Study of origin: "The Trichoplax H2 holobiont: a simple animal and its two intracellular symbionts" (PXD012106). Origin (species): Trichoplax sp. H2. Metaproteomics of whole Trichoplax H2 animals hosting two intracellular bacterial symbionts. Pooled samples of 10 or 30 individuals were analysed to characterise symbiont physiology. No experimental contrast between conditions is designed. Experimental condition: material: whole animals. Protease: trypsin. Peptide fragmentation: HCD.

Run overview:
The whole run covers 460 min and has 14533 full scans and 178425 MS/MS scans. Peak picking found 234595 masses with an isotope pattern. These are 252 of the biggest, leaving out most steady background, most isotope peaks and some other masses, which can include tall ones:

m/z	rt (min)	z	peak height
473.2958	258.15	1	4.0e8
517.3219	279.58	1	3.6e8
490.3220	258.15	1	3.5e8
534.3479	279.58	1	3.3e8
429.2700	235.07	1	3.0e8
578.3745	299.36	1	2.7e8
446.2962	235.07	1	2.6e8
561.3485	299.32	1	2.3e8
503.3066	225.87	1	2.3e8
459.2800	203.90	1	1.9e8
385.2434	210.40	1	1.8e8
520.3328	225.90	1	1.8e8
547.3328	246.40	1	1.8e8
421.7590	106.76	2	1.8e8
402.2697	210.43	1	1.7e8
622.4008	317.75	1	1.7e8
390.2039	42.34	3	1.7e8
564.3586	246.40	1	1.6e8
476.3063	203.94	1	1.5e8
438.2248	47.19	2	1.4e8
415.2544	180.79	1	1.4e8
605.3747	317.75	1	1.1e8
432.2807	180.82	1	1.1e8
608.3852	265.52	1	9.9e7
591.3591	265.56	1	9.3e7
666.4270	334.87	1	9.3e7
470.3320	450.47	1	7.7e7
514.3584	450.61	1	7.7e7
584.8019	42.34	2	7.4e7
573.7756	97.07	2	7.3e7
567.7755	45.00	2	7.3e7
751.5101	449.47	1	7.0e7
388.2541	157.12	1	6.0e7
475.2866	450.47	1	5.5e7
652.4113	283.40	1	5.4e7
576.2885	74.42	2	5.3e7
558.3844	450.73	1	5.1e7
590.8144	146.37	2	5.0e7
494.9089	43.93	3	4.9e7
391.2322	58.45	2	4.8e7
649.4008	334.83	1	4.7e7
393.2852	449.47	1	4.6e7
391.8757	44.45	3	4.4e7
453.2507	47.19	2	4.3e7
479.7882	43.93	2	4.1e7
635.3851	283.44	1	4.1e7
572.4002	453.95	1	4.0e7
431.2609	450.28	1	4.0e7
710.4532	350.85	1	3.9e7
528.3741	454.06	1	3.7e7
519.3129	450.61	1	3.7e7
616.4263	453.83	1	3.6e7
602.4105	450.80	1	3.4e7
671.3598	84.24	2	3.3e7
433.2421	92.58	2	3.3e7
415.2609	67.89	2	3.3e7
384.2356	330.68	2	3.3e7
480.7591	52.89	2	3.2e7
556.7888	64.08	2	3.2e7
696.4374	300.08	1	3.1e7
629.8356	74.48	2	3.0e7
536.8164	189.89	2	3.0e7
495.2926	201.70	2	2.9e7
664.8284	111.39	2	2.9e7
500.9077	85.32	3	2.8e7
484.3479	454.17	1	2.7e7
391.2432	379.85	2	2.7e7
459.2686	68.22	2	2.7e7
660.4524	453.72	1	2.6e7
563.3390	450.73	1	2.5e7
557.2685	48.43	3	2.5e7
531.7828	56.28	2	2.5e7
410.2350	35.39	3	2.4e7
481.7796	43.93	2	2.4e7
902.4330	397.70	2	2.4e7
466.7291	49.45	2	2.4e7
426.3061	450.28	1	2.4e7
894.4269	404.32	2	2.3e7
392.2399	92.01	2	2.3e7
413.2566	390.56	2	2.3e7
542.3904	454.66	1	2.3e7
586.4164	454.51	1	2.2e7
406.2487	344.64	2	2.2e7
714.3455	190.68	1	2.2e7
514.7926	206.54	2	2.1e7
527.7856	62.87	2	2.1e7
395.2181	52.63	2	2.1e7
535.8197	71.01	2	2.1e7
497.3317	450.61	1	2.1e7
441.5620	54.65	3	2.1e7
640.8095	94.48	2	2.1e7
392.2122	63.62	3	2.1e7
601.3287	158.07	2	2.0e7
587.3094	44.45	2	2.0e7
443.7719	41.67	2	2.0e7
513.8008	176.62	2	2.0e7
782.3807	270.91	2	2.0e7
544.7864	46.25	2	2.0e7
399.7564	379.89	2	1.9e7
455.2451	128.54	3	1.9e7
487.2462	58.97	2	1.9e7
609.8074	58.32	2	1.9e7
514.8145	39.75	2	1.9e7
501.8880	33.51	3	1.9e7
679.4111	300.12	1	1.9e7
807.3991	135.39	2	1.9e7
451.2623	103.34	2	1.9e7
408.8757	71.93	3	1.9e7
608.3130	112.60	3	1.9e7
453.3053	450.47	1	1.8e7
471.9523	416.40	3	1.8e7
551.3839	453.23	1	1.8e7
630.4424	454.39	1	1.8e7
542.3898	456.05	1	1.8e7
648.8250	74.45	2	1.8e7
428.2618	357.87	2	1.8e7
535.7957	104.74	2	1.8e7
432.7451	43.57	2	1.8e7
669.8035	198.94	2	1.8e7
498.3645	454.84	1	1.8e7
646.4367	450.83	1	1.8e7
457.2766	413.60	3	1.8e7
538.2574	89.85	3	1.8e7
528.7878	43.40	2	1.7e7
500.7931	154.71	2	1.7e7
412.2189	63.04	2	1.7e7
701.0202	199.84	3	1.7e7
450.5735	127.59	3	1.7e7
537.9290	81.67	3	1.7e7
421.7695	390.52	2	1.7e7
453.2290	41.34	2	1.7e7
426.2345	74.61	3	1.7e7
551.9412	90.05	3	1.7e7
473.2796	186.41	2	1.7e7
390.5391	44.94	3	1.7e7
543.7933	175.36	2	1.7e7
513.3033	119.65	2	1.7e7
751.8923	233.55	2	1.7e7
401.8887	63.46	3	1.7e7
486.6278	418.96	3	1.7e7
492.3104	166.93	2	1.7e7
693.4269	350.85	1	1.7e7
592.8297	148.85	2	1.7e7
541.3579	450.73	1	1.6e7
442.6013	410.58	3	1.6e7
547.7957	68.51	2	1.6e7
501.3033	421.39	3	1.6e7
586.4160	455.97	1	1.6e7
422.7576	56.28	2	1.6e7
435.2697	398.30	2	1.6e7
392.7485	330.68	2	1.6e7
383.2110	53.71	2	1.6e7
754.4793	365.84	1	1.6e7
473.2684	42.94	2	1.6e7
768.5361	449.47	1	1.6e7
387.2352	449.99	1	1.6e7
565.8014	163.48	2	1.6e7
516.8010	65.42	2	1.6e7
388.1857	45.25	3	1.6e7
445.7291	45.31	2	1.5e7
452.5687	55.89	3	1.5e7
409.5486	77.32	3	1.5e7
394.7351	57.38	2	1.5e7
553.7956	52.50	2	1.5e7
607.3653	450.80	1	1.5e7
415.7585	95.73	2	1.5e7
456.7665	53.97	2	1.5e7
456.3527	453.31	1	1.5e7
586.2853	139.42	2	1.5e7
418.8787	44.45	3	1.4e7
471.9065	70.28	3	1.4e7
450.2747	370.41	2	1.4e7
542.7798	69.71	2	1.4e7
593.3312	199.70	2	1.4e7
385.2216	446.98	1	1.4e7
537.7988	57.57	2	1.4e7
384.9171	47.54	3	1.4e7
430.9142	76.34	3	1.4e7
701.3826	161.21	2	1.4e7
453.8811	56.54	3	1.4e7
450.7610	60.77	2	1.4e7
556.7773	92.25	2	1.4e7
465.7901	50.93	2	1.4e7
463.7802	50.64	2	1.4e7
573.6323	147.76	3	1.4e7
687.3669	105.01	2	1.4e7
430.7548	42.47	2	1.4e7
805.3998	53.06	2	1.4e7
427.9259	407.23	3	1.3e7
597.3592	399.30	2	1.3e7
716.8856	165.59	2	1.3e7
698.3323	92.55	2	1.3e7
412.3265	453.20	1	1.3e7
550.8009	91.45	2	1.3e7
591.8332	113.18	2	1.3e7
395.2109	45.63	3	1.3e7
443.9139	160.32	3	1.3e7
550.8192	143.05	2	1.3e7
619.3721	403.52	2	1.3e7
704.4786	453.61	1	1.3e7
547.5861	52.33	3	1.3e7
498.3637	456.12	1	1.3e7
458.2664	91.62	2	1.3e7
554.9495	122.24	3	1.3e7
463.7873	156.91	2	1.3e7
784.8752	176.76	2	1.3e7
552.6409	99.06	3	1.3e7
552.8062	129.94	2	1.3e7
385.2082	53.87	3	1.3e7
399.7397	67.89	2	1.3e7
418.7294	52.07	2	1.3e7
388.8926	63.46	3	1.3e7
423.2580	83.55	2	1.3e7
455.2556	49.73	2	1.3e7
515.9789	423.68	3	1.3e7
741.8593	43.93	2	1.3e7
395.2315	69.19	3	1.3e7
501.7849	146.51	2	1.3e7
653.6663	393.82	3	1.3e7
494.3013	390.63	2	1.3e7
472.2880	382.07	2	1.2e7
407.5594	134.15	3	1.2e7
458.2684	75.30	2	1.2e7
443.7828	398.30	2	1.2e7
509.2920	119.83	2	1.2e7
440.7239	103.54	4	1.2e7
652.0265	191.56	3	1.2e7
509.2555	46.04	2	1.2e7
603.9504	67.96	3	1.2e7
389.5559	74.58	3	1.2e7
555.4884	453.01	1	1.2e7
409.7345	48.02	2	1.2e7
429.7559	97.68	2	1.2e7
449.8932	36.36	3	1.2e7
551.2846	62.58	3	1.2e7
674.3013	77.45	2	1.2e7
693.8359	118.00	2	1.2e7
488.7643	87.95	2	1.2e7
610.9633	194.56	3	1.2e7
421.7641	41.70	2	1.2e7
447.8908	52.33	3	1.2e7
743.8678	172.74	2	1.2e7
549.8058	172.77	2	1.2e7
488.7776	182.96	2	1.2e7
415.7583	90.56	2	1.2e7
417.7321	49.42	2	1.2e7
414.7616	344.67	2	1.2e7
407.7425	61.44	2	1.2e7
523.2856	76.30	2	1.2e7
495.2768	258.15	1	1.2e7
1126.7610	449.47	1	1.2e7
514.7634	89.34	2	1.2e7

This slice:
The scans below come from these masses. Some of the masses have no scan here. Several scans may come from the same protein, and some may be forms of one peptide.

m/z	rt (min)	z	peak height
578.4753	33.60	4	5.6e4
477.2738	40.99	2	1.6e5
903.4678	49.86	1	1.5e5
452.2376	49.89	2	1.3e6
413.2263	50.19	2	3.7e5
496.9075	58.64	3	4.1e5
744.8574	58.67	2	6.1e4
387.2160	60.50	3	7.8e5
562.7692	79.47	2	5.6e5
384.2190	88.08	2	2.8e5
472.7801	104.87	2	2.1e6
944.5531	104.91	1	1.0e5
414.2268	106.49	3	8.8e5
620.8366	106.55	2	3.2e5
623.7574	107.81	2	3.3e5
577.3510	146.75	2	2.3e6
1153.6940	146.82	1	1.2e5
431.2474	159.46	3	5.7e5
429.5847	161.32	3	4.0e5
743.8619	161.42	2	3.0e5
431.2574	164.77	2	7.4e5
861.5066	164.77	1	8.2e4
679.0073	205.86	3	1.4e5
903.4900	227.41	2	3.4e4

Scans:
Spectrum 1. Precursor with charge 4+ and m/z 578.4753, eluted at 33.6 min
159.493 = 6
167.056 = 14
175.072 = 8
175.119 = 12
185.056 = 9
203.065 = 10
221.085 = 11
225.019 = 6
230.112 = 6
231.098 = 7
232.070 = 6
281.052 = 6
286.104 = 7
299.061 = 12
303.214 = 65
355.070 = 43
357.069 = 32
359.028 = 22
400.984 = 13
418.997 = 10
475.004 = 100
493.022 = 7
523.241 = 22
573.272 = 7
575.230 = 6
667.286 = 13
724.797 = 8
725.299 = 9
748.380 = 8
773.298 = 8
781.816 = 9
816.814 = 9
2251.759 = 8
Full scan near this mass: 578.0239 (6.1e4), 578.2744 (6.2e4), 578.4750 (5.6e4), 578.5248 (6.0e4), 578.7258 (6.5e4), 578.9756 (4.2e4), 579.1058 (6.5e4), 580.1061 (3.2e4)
What each peak is: 175.119 (y1+); 303.214 (y2+); 748.380 (y6+); 523.241 (y8++); 667.286 (y10++); 724.797 (y11++); 781.816 (y12++); 203.065 (b2+); 773.298 (y12-NH3++); 816.814 (y13-NH3++); 185.056 (b2-H2O+); 286.104 (b3-H2O+); 175.072 (a2+); 725.299 (y11++ 13C)
Sequence: DSTQDDSNDC[Carbamidomethyl]QC[Carbamidomethyl]HGC[Carbamidomethyl]IDKR
Est. probability: 90%
Source protein: J domain-containing protein (TRIADDRAFT_56581, B3RYJ6, Trichoplax adhaerens)

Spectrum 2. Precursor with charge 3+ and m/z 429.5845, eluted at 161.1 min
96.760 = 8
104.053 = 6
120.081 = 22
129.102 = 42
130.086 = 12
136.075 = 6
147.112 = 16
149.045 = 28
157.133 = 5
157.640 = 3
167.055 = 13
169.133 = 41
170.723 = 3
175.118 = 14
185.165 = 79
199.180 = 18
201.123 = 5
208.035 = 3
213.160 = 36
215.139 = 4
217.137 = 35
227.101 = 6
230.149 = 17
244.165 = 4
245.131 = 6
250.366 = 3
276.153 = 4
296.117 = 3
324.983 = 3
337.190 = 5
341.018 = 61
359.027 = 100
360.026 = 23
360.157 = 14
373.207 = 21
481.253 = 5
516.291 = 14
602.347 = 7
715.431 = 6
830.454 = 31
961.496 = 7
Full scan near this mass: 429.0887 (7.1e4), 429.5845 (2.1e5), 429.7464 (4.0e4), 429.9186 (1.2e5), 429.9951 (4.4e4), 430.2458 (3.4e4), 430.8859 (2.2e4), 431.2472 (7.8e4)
What each peak is: 147.112 (y1+); 276.153 (y2+); 373.207 (y3+); 602.347 (y5+); 715.431 (y6+); 830.454 (y7+); 961.496 (y8+); 481.253 (y8++); 213.160 (b2+); 129.102 (y1-H2O+); 130.086 (y1-NH3+); 185.165 (a2+); 360.157 (internal LMD); 104.053 (immonium M)
Sequence: IVLMDITKPEK
Est. probability: 99%
Source protein: Ferritin (TRIADDRAFT_37874, B3RZS9, Trichoplax adhaerens)

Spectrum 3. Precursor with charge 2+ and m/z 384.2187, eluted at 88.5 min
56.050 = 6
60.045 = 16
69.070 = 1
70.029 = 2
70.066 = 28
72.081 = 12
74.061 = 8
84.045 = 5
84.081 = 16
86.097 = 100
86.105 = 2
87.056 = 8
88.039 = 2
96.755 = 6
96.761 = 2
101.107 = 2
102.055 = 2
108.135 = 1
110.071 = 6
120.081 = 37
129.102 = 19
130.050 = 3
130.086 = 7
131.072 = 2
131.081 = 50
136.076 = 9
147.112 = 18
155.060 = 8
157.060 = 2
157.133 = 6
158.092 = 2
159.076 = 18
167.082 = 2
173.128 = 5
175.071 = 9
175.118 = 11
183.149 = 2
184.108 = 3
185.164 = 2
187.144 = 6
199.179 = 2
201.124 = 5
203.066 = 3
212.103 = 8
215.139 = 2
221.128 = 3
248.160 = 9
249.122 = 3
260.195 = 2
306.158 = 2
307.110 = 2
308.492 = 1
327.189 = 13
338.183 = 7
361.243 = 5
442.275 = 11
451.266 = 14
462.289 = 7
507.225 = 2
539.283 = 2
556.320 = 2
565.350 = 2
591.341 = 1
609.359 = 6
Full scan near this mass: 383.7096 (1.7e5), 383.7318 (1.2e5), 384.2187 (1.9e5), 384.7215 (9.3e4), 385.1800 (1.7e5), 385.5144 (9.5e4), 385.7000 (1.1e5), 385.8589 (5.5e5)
What each peak is: 147.112 (y1+); 248.160 (y2+); 361.243 (y3+); 462.289 (y4+); 609.359 (y5+); 159.076 (b2+); 129.102 (y1-H2O+); 130.086 (y1-NH3+); 60.045 (a1+); 131.081 (a2+); 187.144 (internal TL-CO); 215.139 (internal TL); 221.128 (internal FT-CO); 249.122 (internal FT); 74.061 (immonium T); 84.081 (immonium K-NH3); 86.097 (immonium L/I); 101.107 (immonium K); 120.081 (immonium F)
Sequence: SAFTLTK
Est. probability: 99%
Source protein: Dehydrogenase/reductase SDR family member 4 (TRIADDRAFT_60225, B3S7M7, Trichoplax adhaerens)

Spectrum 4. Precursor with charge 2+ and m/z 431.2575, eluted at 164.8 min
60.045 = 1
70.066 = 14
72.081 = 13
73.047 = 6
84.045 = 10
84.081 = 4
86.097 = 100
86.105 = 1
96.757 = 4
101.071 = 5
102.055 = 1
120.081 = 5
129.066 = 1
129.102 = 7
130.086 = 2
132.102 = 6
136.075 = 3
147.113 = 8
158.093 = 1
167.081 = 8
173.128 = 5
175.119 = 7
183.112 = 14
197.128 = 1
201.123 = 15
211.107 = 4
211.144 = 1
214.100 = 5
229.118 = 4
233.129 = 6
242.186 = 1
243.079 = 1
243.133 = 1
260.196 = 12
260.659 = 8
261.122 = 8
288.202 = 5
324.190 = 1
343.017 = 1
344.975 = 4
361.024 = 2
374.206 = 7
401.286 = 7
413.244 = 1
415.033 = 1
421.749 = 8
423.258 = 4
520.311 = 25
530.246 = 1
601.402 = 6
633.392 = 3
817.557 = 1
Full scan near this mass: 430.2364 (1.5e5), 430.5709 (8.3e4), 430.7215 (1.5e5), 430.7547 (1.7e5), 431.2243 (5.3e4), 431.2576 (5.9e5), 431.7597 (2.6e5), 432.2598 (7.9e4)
What each peak is: 147.113 (y1+); 260.196 (y2+); 423.258 (y3+); 520.311 (y4+); 260.659 (y4++); 633.392 (y5+); 229.118 (b2+); 129.102 (y1-H2O+); 130.086 (y1-NH3+); 242.186 (y2-H2O+); 211.107 (b2-H2O+); 324.190 (b3-H2O+); 102.055 (a1+); 201.123 (a2+); 211.144 (internal LP); 233.129 (internal PY-CO); 261.122 (internal PY); 374.206 (internal LPY); 70.066 (immonium P); 72.081 (immonium V); 84.045 (immonium E-H2O); 84.081 (immonium K-NH3); 86.097 (immonium L/I); 136.075 (immonium Y)
Sequence: EVLPYLK
Est. probability: 85%
Source protein: Dehydrogenase/reductase SDR family member 4 (TRIADDRAFT_60225, B3S7M7, Trichoplax adhaerens)

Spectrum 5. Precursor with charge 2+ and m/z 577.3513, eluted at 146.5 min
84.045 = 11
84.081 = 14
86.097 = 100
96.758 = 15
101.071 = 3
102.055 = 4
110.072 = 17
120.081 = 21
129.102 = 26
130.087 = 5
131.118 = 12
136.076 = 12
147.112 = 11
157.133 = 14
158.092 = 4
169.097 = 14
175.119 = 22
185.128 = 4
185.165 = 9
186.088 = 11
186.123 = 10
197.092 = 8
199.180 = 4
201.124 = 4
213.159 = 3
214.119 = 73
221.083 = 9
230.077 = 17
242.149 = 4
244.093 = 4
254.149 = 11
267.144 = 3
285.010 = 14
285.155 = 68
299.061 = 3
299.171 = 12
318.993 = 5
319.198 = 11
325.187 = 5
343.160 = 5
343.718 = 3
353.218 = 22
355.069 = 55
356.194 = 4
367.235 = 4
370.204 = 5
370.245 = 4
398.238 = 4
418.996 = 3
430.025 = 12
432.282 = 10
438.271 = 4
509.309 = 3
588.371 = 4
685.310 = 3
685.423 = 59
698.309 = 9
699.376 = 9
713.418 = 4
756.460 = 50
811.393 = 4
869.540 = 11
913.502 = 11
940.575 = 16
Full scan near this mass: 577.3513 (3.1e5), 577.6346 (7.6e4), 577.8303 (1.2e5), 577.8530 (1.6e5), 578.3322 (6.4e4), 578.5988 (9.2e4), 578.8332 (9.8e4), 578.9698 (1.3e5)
What each peak is: 147.112 (y1+); 319.198 (y3+); 432.282 (y4+); 588.371 (y6+); 685.423 (y7+); 756.460 (y8+); 869.540 (y9+); 940.575 (y10+); 214.119 (b2+); 285.155 (b3+); 398.238 (b4+); 129.102 (y1-H2O+); 130.087 (y1-NH3+); 197.092 (b2-NH3+); 267.144 (b3-H2O+); 186.123 (a2+); 370.245 (a4+); 157.133 (internal AI-CO); 158.092 (internal NA-CO); 169.097 (internal AP); 185.128 (internal AI); 185.165 (internal VI-CO); 186.088 (internal NA); 213.159 (internal VI); 254.149 (internal PGV); 299.171 (internal NAI); 325.187 (internal APGV); 353.218 (internal AIAP); 367.235 (internal PGVI); 438.271 (internal PGVIA); 84.081 (immonium K-NH3); 86.097 (immonium L/I)
Sequence: VNAIAPGVIATK
Est. probability: 99%
Source protein: Dehydrogenase/reductase SDR family member 4 (TRIADDRAFT_60225, B3S7M7, Trichoplax adhaerens)

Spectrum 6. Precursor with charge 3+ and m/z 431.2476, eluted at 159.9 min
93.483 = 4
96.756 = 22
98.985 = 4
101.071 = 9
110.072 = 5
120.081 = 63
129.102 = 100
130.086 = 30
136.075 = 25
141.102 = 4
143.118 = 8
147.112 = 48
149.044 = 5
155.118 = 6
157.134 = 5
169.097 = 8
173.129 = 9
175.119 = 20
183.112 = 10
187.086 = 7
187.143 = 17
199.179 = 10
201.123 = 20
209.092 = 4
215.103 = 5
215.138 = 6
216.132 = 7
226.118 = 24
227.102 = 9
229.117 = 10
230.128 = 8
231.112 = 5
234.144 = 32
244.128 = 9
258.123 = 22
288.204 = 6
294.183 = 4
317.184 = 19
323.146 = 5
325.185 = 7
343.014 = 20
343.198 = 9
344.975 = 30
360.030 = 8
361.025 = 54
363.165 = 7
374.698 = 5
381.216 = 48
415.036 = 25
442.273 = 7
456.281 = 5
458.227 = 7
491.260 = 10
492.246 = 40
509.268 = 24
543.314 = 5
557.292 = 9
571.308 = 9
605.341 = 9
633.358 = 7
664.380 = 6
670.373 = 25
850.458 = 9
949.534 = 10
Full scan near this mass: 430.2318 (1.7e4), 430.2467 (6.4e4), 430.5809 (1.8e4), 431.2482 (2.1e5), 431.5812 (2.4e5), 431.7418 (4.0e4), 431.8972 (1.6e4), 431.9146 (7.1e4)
What each peak is: 147.112 (y1+); 234.144 (y2+); 381.216 (y3+); 509.268 (y4+); 850.458 (y7+); 949.534 (y8+); 317.184 (y8+++); 215.103 (b2+); 343.198 (b3+); 557.292 (b5+); 670.373 (b6+); 129.102 (y1-H2O+); 130.086 (y1-NH3+); 216.132 (y2-H2O+); 491.260 (y4-H2O+); 492.246 (y4-NH3+); 325.185 (b3-H2O+); 363.165 (internal QFS); 456.281 (internal KVDL); 458.227 (internal DKVD); 101.071 (immonium Q); 120.081 (immonium F)
Sequence: VDKVDLIQFSK
Est. probability: 99%
Source protein: JmjC domain-containing protein (TRIADDRAFT_57499, B3RZL4, Trichoplax adhaerens)

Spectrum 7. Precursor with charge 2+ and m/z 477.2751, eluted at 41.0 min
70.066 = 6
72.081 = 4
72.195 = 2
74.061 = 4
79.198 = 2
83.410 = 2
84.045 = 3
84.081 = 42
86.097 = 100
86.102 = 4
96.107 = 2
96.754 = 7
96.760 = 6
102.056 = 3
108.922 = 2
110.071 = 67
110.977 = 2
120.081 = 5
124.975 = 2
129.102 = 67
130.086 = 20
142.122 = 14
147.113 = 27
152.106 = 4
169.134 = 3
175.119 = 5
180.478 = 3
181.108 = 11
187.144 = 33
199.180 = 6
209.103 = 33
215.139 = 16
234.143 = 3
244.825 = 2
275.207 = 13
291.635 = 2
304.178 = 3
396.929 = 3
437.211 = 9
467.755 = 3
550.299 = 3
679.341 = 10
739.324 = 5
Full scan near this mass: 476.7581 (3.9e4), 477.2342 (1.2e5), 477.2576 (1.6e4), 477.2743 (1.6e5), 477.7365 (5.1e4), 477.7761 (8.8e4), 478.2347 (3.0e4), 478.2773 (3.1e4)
What each peak is: 147.113 (y1+); 275.207 (y2+); 209.103 (b2+); 437.211 (b4+); 550.299 (b5+); 679.341 (b6+); 129.102 (y1-H2O+); 130.086 (y1-NH3+); 304.178 (b3-H2O+); 181.108 (a2+); 84.045 (immonium E-H2O); 84.081 (immonium K-NH3); 86.097 (immonium L/I); 102.056 (immonium E); 110.071 (immonium H)
Sequence: HALDLEKK
Est. probability: 98%
Source protein: Ferritin (TRIADDRAFT_37874, B3RZS9, Trichoplax adhaerens)

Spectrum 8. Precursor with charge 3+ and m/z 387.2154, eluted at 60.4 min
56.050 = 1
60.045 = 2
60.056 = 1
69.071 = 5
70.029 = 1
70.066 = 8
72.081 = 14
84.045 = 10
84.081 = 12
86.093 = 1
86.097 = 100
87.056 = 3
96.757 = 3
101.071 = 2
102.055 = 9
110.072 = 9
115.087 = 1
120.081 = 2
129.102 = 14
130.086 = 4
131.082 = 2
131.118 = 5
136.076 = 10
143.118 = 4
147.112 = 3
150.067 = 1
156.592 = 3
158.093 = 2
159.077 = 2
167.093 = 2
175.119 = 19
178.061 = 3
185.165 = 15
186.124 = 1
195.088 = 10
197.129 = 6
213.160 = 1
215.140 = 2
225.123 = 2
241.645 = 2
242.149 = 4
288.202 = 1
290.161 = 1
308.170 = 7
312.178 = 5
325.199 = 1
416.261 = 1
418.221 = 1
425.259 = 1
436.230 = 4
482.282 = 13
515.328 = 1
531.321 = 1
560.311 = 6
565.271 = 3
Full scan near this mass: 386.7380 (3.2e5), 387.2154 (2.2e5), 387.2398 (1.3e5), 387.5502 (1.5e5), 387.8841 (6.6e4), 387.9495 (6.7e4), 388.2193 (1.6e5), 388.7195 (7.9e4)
What each peak is: 175.119 (y1+); 312.178 (y2+); 156.592 (y2++); 425.259 (y3+); 482.282 (y4+); 241.645 (y4++); 195.088 (b2+); 308.170 (b3+); 436.230 (b4+); 565.271 (b5+); 158.093 (y1-NH3+); 290.161 (b3-H2O+); 418.221 (b4-H2O+); 167.093 (a2+); 242.149 (internal LQ); 84.045 (immonium E-H2O); 86.097 (immonium L/I); 101.071 (immonium Q); 102.055 (immonium E); 110.072 (immonium H)
Sequence: GHLQEIGLHR
Est. probability: 99%
Source protein: JmjC domain-containing protein (TRIADDRAFT_57499, B3RZL4, Trichoplax adhaerens)

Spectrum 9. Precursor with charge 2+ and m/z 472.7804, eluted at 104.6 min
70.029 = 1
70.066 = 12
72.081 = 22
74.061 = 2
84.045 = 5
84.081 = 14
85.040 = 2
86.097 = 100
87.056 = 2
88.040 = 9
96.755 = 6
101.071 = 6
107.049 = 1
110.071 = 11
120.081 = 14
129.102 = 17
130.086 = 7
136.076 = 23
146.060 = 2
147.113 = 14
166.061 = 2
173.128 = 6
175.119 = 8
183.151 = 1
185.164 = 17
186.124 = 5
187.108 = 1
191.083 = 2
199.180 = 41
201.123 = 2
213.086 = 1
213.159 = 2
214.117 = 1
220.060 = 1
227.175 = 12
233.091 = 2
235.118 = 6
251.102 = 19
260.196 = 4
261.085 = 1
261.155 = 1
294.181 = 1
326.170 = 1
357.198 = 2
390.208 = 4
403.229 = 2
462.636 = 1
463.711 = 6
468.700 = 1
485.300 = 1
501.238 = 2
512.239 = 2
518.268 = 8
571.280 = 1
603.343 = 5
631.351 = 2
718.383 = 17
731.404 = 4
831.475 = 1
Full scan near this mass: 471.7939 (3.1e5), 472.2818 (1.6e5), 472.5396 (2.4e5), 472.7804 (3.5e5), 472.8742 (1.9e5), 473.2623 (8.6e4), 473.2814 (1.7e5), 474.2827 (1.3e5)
What each peak is: 175.119 (y1+); 390.208 (y3+); 518.268 (y4+); 631.351 (y5+); 718.383 (y6+); 831.475 (y7+); 227.175 (b2+); 501.238 (y4-NH3+); 199.180 (a2+); 173.128 (internal LS-CO); 201.123 (internal LS); 74.061 (immonium T); 84.045 (immonium Q-NH3); 86.097 (immonium L/I); 87.056 (immonium N); 101.071 (immonium Q)
Sequence: LLSLQNTR
Est. probability: 99%
Source protein: Ferritin (TRIADDRAFT_37874, B3RZS9, Trichoplax adhaerens)

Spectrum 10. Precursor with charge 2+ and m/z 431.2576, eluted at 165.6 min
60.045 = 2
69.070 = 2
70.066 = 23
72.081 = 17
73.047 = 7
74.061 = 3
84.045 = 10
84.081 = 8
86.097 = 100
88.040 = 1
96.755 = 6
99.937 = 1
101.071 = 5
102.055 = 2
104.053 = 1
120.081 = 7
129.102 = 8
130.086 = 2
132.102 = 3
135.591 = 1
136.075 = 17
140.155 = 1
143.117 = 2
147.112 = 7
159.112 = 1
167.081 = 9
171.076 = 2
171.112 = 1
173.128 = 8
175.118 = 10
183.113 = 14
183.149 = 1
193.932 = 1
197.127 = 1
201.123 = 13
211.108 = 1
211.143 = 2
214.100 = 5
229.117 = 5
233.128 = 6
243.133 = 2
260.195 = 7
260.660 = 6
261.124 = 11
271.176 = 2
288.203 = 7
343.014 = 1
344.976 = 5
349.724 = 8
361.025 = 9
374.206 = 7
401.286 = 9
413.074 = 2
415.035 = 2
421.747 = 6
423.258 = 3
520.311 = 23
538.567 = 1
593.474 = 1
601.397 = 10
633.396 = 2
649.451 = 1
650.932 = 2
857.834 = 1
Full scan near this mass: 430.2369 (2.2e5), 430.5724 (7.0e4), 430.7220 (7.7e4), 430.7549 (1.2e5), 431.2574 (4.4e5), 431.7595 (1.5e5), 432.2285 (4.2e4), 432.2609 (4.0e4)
The same precursor as scan 4. Shared peaks include that scan's b2+, y1+, y2+, y3+, y4+, y4++ and y5+.
What each peak is: 147.112 (y1+); 260.195 (y2+); 423.258 (y3+); 520.311 (y4+); 260.660 (y4++); 633.396 (y5+); 229.117 (b2+); 129.102 (y1-H2O+); 130.086 (y1-NH3+); 211.108 (b2-H2O+); 102.055 (a1+); 201.123 (a2+); 183.149 (internal LP-CO); 211.143 (internal LP); 233.128 (internal PY-CO); 261.124 (internal PY); 374.206 (internal LPY); 70.066 (immonium P); 72.081 (immonium V); 84.045 (immonium E-H2O); 84.081 (immonium K-NH3); 86.097 (immonium L/I); 136.075 (immonium Y)
Sequence: EVLPYLK
Est. probability: 70%
Source protein: Dehydrogenase/reductase SDR family member 4 (TRIADDRAFT_60225, B3S7M7, Trichoplax adhaerens), if the peptide is right

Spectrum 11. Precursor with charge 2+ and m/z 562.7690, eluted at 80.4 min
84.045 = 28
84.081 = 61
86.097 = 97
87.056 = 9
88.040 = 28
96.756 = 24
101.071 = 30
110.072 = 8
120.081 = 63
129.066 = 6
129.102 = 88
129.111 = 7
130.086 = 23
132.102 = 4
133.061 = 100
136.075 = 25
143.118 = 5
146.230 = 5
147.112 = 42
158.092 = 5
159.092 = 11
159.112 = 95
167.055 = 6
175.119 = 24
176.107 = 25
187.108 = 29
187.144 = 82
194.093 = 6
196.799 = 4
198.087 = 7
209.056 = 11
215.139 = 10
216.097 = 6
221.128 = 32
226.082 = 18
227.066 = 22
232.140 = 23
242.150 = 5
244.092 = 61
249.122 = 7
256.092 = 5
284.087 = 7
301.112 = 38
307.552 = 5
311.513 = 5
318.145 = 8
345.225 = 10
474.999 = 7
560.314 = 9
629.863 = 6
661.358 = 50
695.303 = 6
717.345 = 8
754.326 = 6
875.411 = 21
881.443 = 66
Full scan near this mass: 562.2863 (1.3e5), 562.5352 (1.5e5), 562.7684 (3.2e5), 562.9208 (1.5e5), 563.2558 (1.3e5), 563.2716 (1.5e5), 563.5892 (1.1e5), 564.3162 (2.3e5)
What each peak is: 175.119 (y1+); 232.140 (y2+); 345.225 (y3+); 560.314 (y5+); 661.358 (y6+); 881.443 (y8+); 244.092 (b2+); 301.112 (b3+); 158.092 (y1-NH3+); 226.082 (b2-H2O+); 227.066 (b2-NH3+); 284.087 (b3-NH3+); 88.040 (a1+); 216.097 (a2+); 84.045 (immonium Q-NH3); 86.097 (immonium L/I); 87.056 (immonium N); 101.071 (immonium Q); 136.075 (immonium Y)
Sequence: DQGYTNTLGR
Est. probability: 99%
Source protein: Dehydrogenase/reductase SDR family member 4 (TRIADDRAFT_60225, B3S7M7, Trichoplax adhaerens)

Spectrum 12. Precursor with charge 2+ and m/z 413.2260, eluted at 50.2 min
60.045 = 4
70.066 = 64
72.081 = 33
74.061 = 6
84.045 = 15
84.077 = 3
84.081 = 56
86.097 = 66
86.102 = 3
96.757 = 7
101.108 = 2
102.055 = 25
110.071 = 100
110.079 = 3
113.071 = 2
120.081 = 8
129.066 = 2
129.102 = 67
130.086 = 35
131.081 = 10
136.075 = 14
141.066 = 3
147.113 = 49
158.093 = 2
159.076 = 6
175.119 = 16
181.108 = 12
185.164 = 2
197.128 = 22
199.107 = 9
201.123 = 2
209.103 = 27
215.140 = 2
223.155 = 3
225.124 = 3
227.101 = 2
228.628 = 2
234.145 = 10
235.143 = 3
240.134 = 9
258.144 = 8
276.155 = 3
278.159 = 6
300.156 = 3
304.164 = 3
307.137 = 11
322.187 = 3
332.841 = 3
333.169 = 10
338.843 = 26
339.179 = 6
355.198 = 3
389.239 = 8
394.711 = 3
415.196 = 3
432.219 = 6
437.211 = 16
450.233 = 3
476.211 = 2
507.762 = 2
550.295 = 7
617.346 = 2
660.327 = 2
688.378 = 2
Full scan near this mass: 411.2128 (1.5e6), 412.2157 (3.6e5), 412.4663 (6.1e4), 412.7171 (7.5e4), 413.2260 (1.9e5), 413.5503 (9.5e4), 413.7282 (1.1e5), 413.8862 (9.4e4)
Compared with scan 7, this peptide measures about 128.10 Da lighter. Shared peaks include scan 7's b2+, b4+, b5+ and y1+.
What each peak is: 147.113 (y1+); 276.155 (y2+); 389.239 (y3+); 617.346 (y5+); 688.378 (y6+); 209.103 (b2+); 322.187 (b3+); 437.211 (b4+); 550.295 (b5+); 129.102 (y1-H2O+); 130.086 (y1-NH3+); 258.144 (y2-H2O+); 181.108 (a2+); 300.156 (internal ALD); 84.045 (immonium E-H2O); 84.081 (immonium K-NH3); 86.097 (immonium L/I); 101.108 (immonium K); 102.055 (immonium E); 110.071 (immonium H)
Sequence: HALDLEK
Est. probability: 99%
Source protein: Ferritin (TRIADDRAFT_37874, B3RZS9, Trichoplax adhaerens)

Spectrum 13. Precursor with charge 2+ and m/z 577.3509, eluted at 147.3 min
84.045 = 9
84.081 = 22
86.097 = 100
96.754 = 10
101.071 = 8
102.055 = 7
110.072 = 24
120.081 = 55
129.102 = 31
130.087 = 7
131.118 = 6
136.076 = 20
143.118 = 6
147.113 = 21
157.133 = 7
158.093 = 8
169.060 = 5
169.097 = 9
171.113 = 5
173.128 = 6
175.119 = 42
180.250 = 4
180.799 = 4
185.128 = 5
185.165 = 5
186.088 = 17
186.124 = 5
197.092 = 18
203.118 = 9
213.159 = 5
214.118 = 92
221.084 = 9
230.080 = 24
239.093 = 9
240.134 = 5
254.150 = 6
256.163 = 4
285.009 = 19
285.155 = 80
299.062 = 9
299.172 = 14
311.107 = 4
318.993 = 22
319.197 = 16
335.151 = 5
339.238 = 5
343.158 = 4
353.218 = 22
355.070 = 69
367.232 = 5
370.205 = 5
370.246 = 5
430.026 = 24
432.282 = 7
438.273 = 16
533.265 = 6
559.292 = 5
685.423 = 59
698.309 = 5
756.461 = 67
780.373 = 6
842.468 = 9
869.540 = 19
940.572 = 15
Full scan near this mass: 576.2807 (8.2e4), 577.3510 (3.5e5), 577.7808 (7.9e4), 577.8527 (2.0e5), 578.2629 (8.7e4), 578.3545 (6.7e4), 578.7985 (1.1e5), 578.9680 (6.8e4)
The same precursor as scan 5. Shared peaks include scan 5's b3+, y1+, y3+, y4+, y7+, y8+, y9+ and y10+.
What each peak is: 147.113 (y1+); 319.197 (y3+); 432.282 (y4+); 685.423 (y7+); 756.461 (y8+); 869.540 (y9+); 940.572 (y10+); 214.118 (b2+); 285.155 (b3+); 129.102 (y1-H2O+); 130.087 (y1-NH3+); 197.092 (b2-NH3+); 186.124 (a2+); 157.133 (internal AI-CO); 158.093 (internal NA-CO); 169.097 (internal AP); 185.128 (internal AI); 185.165 (internal VI-CO); 186.088 (internal NA); 213.159 (internal VI); 254.150 (internal PGV); 256.163 (internal AIA); 299.172 (internal NAI); 353.218 (internal AIAP); 367.232 (internal PGVI); 370.205 (internal NAIA); 438.273 (internal PGVIA); 84.081 (immonium K-NH3); 86.097 (immonium L/I)
Sequence: VNAIAPGVIATK
Est. probability: 99%
Source protein: Dehydrogenase/reductase SDR family member 4 (TRIADDRAFT_60225, B3S7M7, Trichoplax adhaerens)

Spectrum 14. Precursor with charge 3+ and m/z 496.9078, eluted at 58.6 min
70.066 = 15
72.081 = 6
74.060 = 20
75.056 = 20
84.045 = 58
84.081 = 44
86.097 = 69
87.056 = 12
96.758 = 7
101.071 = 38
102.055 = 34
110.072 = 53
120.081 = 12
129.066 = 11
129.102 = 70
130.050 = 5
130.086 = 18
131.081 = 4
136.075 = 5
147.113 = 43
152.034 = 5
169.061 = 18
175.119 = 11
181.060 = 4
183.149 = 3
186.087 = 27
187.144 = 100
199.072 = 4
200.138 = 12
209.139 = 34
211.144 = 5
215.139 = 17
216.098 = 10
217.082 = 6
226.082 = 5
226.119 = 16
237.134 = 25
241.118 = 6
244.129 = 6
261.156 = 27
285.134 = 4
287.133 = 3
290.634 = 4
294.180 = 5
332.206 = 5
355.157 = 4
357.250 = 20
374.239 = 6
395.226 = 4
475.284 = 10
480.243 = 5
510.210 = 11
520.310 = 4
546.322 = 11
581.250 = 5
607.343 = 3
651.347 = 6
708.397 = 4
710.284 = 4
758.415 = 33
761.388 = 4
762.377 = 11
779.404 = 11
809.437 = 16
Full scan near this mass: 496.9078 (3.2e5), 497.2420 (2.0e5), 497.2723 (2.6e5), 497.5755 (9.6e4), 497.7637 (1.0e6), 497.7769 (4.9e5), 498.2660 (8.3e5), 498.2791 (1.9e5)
What each peak is: 147.113 (y1+); 74.060 (y1++); 261.156 (y2+); 131.081 (y2++); 374.239 (y3+); 475.284 (y4+); 546.322 (y5+); 129.102 (y1-H2O+); 130.086 (y1-NH3+); 244.129 (y2-NH3+); 226.082 (b2-NH3+); 510.210 (b4-NH3+); 581.250 (b5-NH3+); 290.634 (b5-H2O++); 710.284 (b6-NH3+); 355.157 (b6-H2O++); 101.071 (a1+); 84.045 (immonium E-H2O); 84.081 (immonium K-NH3); 86.097 (immonium L/I); 87.056 (immonium N); 102.055 (immonium E); 110.072 (immonium H); 120.081 (immonium F)
Sequence: QNFHAESEATLNK
Est. probability: 90%
Source protein: Ferritin (TRIADDRAFT_37874, B3RZS9, Trichoplax adhaerens)
Looks chimeric with: GQTTSYPIK/2 at m/z 497.76, with 186.087 (b2+); 287.133 (b3+); 357.250 (y3+); 520.310 (y4+); 607.343 (y5+); 809.437 (y7+)

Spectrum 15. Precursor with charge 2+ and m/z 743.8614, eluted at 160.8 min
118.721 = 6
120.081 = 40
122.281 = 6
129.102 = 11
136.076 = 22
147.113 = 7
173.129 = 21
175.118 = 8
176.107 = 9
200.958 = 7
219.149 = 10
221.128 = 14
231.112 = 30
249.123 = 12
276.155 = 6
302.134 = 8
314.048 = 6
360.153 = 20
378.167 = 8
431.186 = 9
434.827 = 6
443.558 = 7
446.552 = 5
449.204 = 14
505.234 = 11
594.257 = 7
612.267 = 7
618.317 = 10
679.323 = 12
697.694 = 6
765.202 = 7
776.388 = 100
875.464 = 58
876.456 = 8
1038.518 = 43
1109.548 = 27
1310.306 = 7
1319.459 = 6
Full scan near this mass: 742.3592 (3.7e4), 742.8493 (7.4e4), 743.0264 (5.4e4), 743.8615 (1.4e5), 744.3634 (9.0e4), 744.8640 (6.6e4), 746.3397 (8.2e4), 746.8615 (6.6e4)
What each peak is: 175.118 (y1+); 505.234 (y5+); 618.317 (y6+); 776.388 (y8+); 875.464 (y9+); 1038.518 (y10+); 1109.548 (y11+); 249.123 (b2+); 378.167 (b3+); 449.204 (b4+); 612.267 (b5+); 231.112 (b2-H2O+); 360.153 (b3-H2O+); 431.186 (b4-H2O+); 594.257 (b5-H2O+); 221.128 (a2+); 302.134 (internal TEA); 120.081 (immonium F); 136.076 (immonium Y)
Sequence: FTEAYVGTLGGSER
Est. probability: 99%
Source protein: JmjC domain-containing protein (TRIADDRAFT_57499, B3RZL4, Trichoplax adhaerens)

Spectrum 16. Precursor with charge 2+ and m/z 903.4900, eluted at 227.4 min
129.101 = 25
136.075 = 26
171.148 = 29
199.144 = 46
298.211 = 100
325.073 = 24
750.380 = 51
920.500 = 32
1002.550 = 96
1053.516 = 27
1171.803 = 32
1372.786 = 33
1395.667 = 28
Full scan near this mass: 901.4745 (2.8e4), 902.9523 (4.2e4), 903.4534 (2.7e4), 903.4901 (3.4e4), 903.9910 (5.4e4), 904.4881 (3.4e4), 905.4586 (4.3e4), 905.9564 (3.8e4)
What each peak is: 750.380 (y7+); 920.500 (y9+); 1395.667 (y14+); 199.144 (b2+); 298.211 (b3+); 171.148 (a2+)
Sequence: VVVITGSTEGIGFATAQR
Est. probability: 90%
Source protein: Dehydrogenase/reductase SDR family member 4 (TRIADDRAFT_60225, B3S7M7, Trichoplax adhaerens)

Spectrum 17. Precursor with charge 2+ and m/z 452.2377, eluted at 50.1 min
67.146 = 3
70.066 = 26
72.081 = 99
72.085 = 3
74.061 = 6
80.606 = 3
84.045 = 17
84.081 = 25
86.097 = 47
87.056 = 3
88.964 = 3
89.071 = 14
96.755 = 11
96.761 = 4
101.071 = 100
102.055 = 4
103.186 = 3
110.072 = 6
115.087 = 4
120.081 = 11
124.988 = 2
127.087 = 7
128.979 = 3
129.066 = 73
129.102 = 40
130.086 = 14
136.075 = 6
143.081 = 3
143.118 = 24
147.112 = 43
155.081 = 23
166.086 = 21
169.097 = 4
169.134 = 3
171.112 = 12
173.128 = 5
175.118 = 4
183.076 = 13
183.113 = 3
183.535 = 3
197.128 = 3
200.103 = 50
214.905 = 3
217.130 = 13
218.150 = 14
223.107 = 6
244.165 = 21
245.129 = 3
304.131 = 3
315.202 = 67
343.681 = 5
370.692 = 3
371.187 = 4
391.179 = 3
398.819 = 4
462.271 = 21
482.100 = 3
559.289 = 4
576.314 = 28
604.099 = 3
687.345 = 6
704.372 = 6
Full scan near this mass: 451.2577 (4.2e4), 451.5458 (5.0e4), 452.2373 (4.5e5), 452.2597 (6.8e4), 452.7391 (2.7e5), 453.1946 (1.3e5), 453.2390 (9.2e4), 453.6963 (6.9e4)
What each peak is: 147.112 (y1+); 218.150 (y2+); 315.202 (y3+); 462.271 (y4+); 576.314 (y5+); 704.372 (y6+); 129.066 (b2+); 200.103 (b3+); 129.102 (y1-H2O+); 130.086 (y1-NH3+); 559.289 (y5-NH3+); 687.345 (y6-NH3+); 101.071 (a2+); 115.087 (internal AA-CO); 143.081 (internal AA); 169.097 (internal PA); 245.129 (internal FP); 70.066 (immonium P); 84.045 (immonium Q-NH3); 84.081 (immonium K-NH3); 87.056 (immonium N); 120.081 (immonium F)
Sequence: GAAQNFPAK
Est. probability: 99%
Source protein: JmjC domain-containing protein (TRIADDRAFT_57499, B3RZL4, Trichoplax adhaerens)

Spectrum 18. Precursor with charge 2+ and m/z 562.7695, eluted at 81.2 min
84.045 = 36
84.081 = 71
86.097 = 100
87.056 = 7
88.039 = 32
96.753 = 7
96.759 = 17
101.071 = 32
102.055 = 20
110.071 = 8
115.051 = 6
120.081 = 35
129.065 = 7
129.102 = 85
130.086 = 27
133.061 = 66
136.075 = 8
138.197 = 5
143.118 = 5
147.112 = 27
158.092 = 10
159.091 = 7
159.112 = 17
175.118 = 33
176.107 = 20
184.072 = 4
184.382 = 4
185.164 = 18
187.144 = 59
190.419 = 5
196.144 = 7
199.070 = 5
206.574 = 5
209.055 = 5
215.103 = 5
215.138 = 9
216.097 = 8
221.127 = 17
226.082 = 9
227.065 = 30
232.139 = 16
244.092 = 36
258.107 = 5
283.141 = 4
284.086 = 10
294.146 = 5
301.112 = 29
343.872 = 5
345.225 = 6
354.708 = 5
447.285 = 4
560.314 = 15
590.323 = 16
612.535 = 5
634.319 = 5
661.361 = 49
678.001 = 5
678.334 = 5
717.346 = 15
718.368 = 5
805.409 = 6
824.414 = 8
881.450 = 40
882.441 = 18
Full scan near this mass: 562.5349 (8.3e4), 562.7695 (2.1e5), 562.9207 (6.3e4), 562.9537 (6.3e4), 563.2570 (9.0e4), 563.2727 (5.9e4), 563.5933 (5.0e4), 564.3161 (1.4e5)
Same precursor as scan 11. The peaks in common include scan 11's b2+, b3+, y1+, y2+, y3+, y5+, y6+ and y8+.
What each peak is: 175.118 (y1+); 232.139 (y2+); 345.225 (y3+); 560.314 (y5+); 661.361 (y6+); 881.450 (y8+); 244.092 (b2+); 301.112 (b3+); 158.092 (y1-NH3+); 226.082 (b2-H2O+); 227.065 (b2-NH3+); 284.086 (b3-NH3+); 88.039 (a1+); 216.097 (a2+); 84.045 (immonium Q-NH3); 86.097 (immonium L/I); 87.056 (immonium N); 101.071 (immonium Q); 136.075 (immonium Y)
Sequence: DQGYTNTLGR
Est. probability: 99%
Source protein: Dehydrogenase/reductase SDR family member 4 (TRIADDRAFT_60225, B3S7M7, Trichoplax adhaerens)

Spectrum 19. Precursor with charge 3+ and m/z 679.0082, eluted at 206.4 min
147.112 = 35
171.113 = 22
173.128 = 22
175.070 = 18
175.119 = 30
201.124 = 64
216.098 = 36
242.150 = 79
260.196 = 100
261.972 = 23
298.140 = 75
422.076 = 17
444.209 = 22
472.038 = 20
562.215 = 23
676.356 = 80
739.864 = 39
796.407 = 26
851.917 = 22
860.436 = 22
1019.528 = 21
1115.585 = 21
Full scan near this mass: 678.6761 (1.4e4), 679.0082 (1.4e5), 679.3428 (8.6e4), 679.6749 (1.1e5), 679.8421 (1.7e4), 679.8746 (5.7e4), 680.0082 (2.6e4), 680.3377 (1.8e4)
What each peak is: 147.112 (y1+); 260.196 (y2+); 676.356 (y6+); 1019.528 (y9+); 739.864 (y13++); 796.407 (y14++); 860.436 (y15++); 444.209 (b4+); 851.917 (y15-NH3++); 298.140 (b3-H2O+); 175.070 (a2+); 173.128 (internal SL-CO); 201.124 (internal SL); 242.150 (internal LQ)
Sequence: DSLQITDDKETISVDDIK
Est. probability: 90%
Source protein: JmjC domain-containing protein (TRIADDRAFT_57499, B3RZL4, Trichoplax adhaerens)

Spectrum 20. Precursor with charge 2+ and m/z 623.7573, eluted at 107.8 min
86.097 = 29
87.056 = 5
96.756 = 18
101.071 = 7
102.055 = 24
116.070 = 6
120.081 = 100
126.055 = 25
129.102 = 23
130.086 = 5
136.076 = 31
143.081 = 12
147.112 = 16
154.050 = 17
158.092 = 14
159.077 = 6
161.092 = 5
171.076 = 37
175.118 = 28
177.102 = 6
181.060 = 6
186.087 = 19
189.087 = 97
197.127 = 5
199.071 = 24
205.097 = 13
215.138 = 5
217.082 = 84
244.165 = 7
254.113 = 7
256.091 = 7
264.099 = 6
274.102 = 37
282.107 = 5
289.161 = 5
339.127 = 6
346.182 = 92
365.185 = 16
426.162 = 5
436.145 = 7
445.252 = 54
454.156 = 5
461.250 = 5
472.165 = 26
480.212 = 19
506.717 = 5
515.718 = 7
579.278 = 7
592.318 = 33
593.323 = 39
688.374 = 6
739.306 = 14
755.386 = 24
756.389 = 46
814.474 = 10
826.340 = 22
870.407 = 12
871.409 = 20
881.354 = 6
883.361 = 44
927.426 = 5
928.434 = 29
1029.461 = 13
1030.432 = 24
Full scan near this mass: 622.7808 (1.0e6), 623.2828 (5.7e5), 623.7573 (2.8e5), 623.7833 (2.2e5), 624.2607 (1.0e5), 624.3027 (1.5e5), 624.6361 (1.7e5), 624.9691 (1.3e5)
What each peak is: 147.112 (y1+); 365.185 (y3+); 480.212 (y4+); 579.278 (y5+); 739.306 (y6+); 826.340 (y7+); 883.361 (y8+); 1030.432 (y9+); 515.718 (y9++); 217.082 (b2+); 129.102 (y1-H2O+); 130.086 (y1-NH3+); 506.717 (y9-H2O++); 199.071 (b2-H2O+); 189.087 (a2+); 102.055 (immonium E); 120.081 (immonium F)
Sequence: SEFGSC[Carbamidomethyl]VDSMK
Est. probability: 99%
Source protein: Ferritin (TRIADDRAFT_37874, B3RZS9, Trichoplax adhaerens)
Looks chimeric with: ESTGDYFVGNR/2 at m/z 622.78, with 175.118 (y1+); 289.161 (y2+); 346.182 (y3+); 445.252 (y4+); 592.318 (y5+); 755.386 (y6+); 870.407 (y7+); 927.426 (y8+)

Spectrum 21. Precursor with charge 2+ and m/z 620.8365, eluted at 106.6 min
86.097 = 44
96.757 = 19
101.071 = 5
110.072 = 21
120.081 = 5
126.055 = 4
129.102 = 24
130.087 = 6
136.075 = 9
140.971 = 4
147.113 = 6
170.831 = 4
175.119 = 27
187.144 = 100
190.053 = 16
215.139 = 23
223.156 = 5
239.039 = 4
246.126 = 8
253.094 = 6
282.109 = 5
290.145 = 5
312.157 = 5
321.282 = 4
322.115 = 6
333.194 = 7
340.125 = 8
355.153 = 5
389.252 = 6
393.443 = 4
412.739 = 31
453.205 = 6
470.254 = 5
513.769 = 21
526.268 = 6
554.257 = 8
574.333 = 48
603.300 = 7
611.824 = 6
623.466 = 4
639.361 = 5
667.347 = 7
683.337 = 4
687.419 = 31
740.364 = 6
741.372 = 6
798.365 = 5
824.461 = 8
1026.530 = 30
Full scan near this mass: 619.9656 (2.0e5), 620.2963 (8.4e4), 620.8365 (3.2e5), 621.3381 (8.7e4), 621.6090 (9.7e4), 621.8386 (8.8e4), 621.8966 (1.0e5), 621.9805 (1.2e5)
What each peak is: 175.119 (y1+); 389.252 (y3+); 574.333 (y5+); 687.419 (y6+); 824.461 (y7+); 412.739 (y7++); 470.254 (y8++); 1026.530 (y9+); 513.769 (y9++); 215.139 (b2+); 554.257 (b5+); 667.347 (b6+); 187.144 (a2+); 611.824 (parent-H2O++); 253.094 (internal DH); 322.115 (internal SDH-H2O); 340.125 (internal SDH); 86.097 (immonium L/I); 101.071 (immonium Q); 110.072 (immonium H)
Sequence: TLSDHIGQLTR
Est. probability: 99%
Source protein: Ferritin (TRIADDRAFT_37874, B3RZS9, Trichoplax adhaerens)

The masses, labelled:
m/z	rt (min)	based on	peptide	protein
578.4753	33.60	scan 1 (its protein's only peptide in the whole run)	DSTQDDSNDC[Carbamidomethyl]QC[Carbamidomethyl]HGC[Carbamidomethyl]IDKR	J domain-containing protein (B3RYJ6) (rests on one peptide)
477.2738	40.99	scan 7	HALDLEKK	Ferritin (B3RZS9)
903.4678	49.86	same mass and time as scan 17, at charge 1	GAAQNFPAK	JmjC domain-containing protein (B3RZL4)
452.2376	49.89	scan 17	GAAQNFPAK	JmjC domain-containing protein (B3RZL4)
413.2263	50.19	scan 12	HALDLEK	Ferritin (B3RZS9)
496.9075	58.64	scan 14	QNFHAESEATLNK	Ferritin (B3RZS9)
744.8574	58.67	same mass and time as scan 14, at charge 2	QNFHAESEATLNK	Ferritin (B3RZS9)
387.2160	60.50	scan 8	GHLQEIGLHR	JmjC domain-containing protein (B3RZL4)
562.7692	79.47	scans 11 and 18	DQGYTNTLGR	Dehydrogenase/reductase SDR family member 4 (B3S7M7)
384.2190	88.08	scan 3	SAFTLTK	Dehydrogenase/reductase SDR family member 4 (B3S7M7)
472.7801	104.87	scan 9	LLSLQNTR	Ferritin (B3RZS9)
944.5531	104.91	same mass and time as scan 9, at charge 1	LLSLQNTR	Ferritin (B3RZS9)
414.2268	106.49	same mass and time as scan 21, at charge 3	TLSDHIGQLTR	Ferritin (B3RZS9)
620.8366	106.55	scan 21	TLSDHIGQLTR	Ferritin (B3RZS9)
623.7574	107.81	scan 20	SEFGSC[Carbamidomethyl]VDSMK	Ferritin (B3RZS9)
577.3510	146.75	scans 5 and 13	VNAIAPGVIATK	Dehydrogenase/reductase SDR family member 4 (B3S7M7)
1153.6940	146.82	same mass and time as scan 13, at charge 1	VNAIAPGVIATK	Dehydrogenase/reductase SDR family member 4 (B3S7M7)
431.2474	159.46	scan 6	VDKVDLIQFSK	JmjC domain-containing protein (B3RZL4)
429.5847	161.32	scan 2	IVLMDITKPEK	Ferritin (B3RZS9)
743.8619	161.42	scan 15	FTEAYVGTLGGSER	JmjC domain-containing protein (B3RZL4)
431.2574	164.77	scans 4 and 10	EVLPYLK	Dehydrogenase/reductase SDR family member 4 (B3S7M7)
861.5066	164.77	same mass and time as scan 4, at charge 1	EVLPYLK	Dehydrogenase/reductase SDR family member 4 (B3S7M7)
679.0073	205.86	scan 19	DSLQITDDKETISVDDIK	JmjC domain-containing protein (B3RZL4)
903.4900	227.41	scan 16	VVVITGSTEGIGFATAQR	Dehydrogenase/reductase SDR family member 4 (B3S7M7)

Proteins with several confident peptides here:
- Scans 2, 7, 9, 12, 14, 20 and 21: 7 peptides of Ferritin (TRIADDRAFT_37874, B3RZS9, Trichoplax adhaerens). These scans cover residues 6-18, 65-72, 76-105 and 143-153 of its 170 residues.
- Scans 3, 4, 5, 11, 13, 16 and 18: 5 peptides of Dehydrogenase/reductase SDR family member 4 (TRIADDRAFT_60225, B3S7M7, Trichoplax adhaerens). These scans cover residues 11-28, 55-64, 121-134 and 184-195 of its 254 residues. Scan 10 may belong here too.
- Scans 6, 8, 15, 17 and 19: 5 peptides of JmjC domain-containing protein (TRIADDRAFT_57499, B3RZL4, Trichoplax adhaerens). These scans cover residues 31-40, 73-81, 225-235, 371-388 and 441-454 of its 614 residues.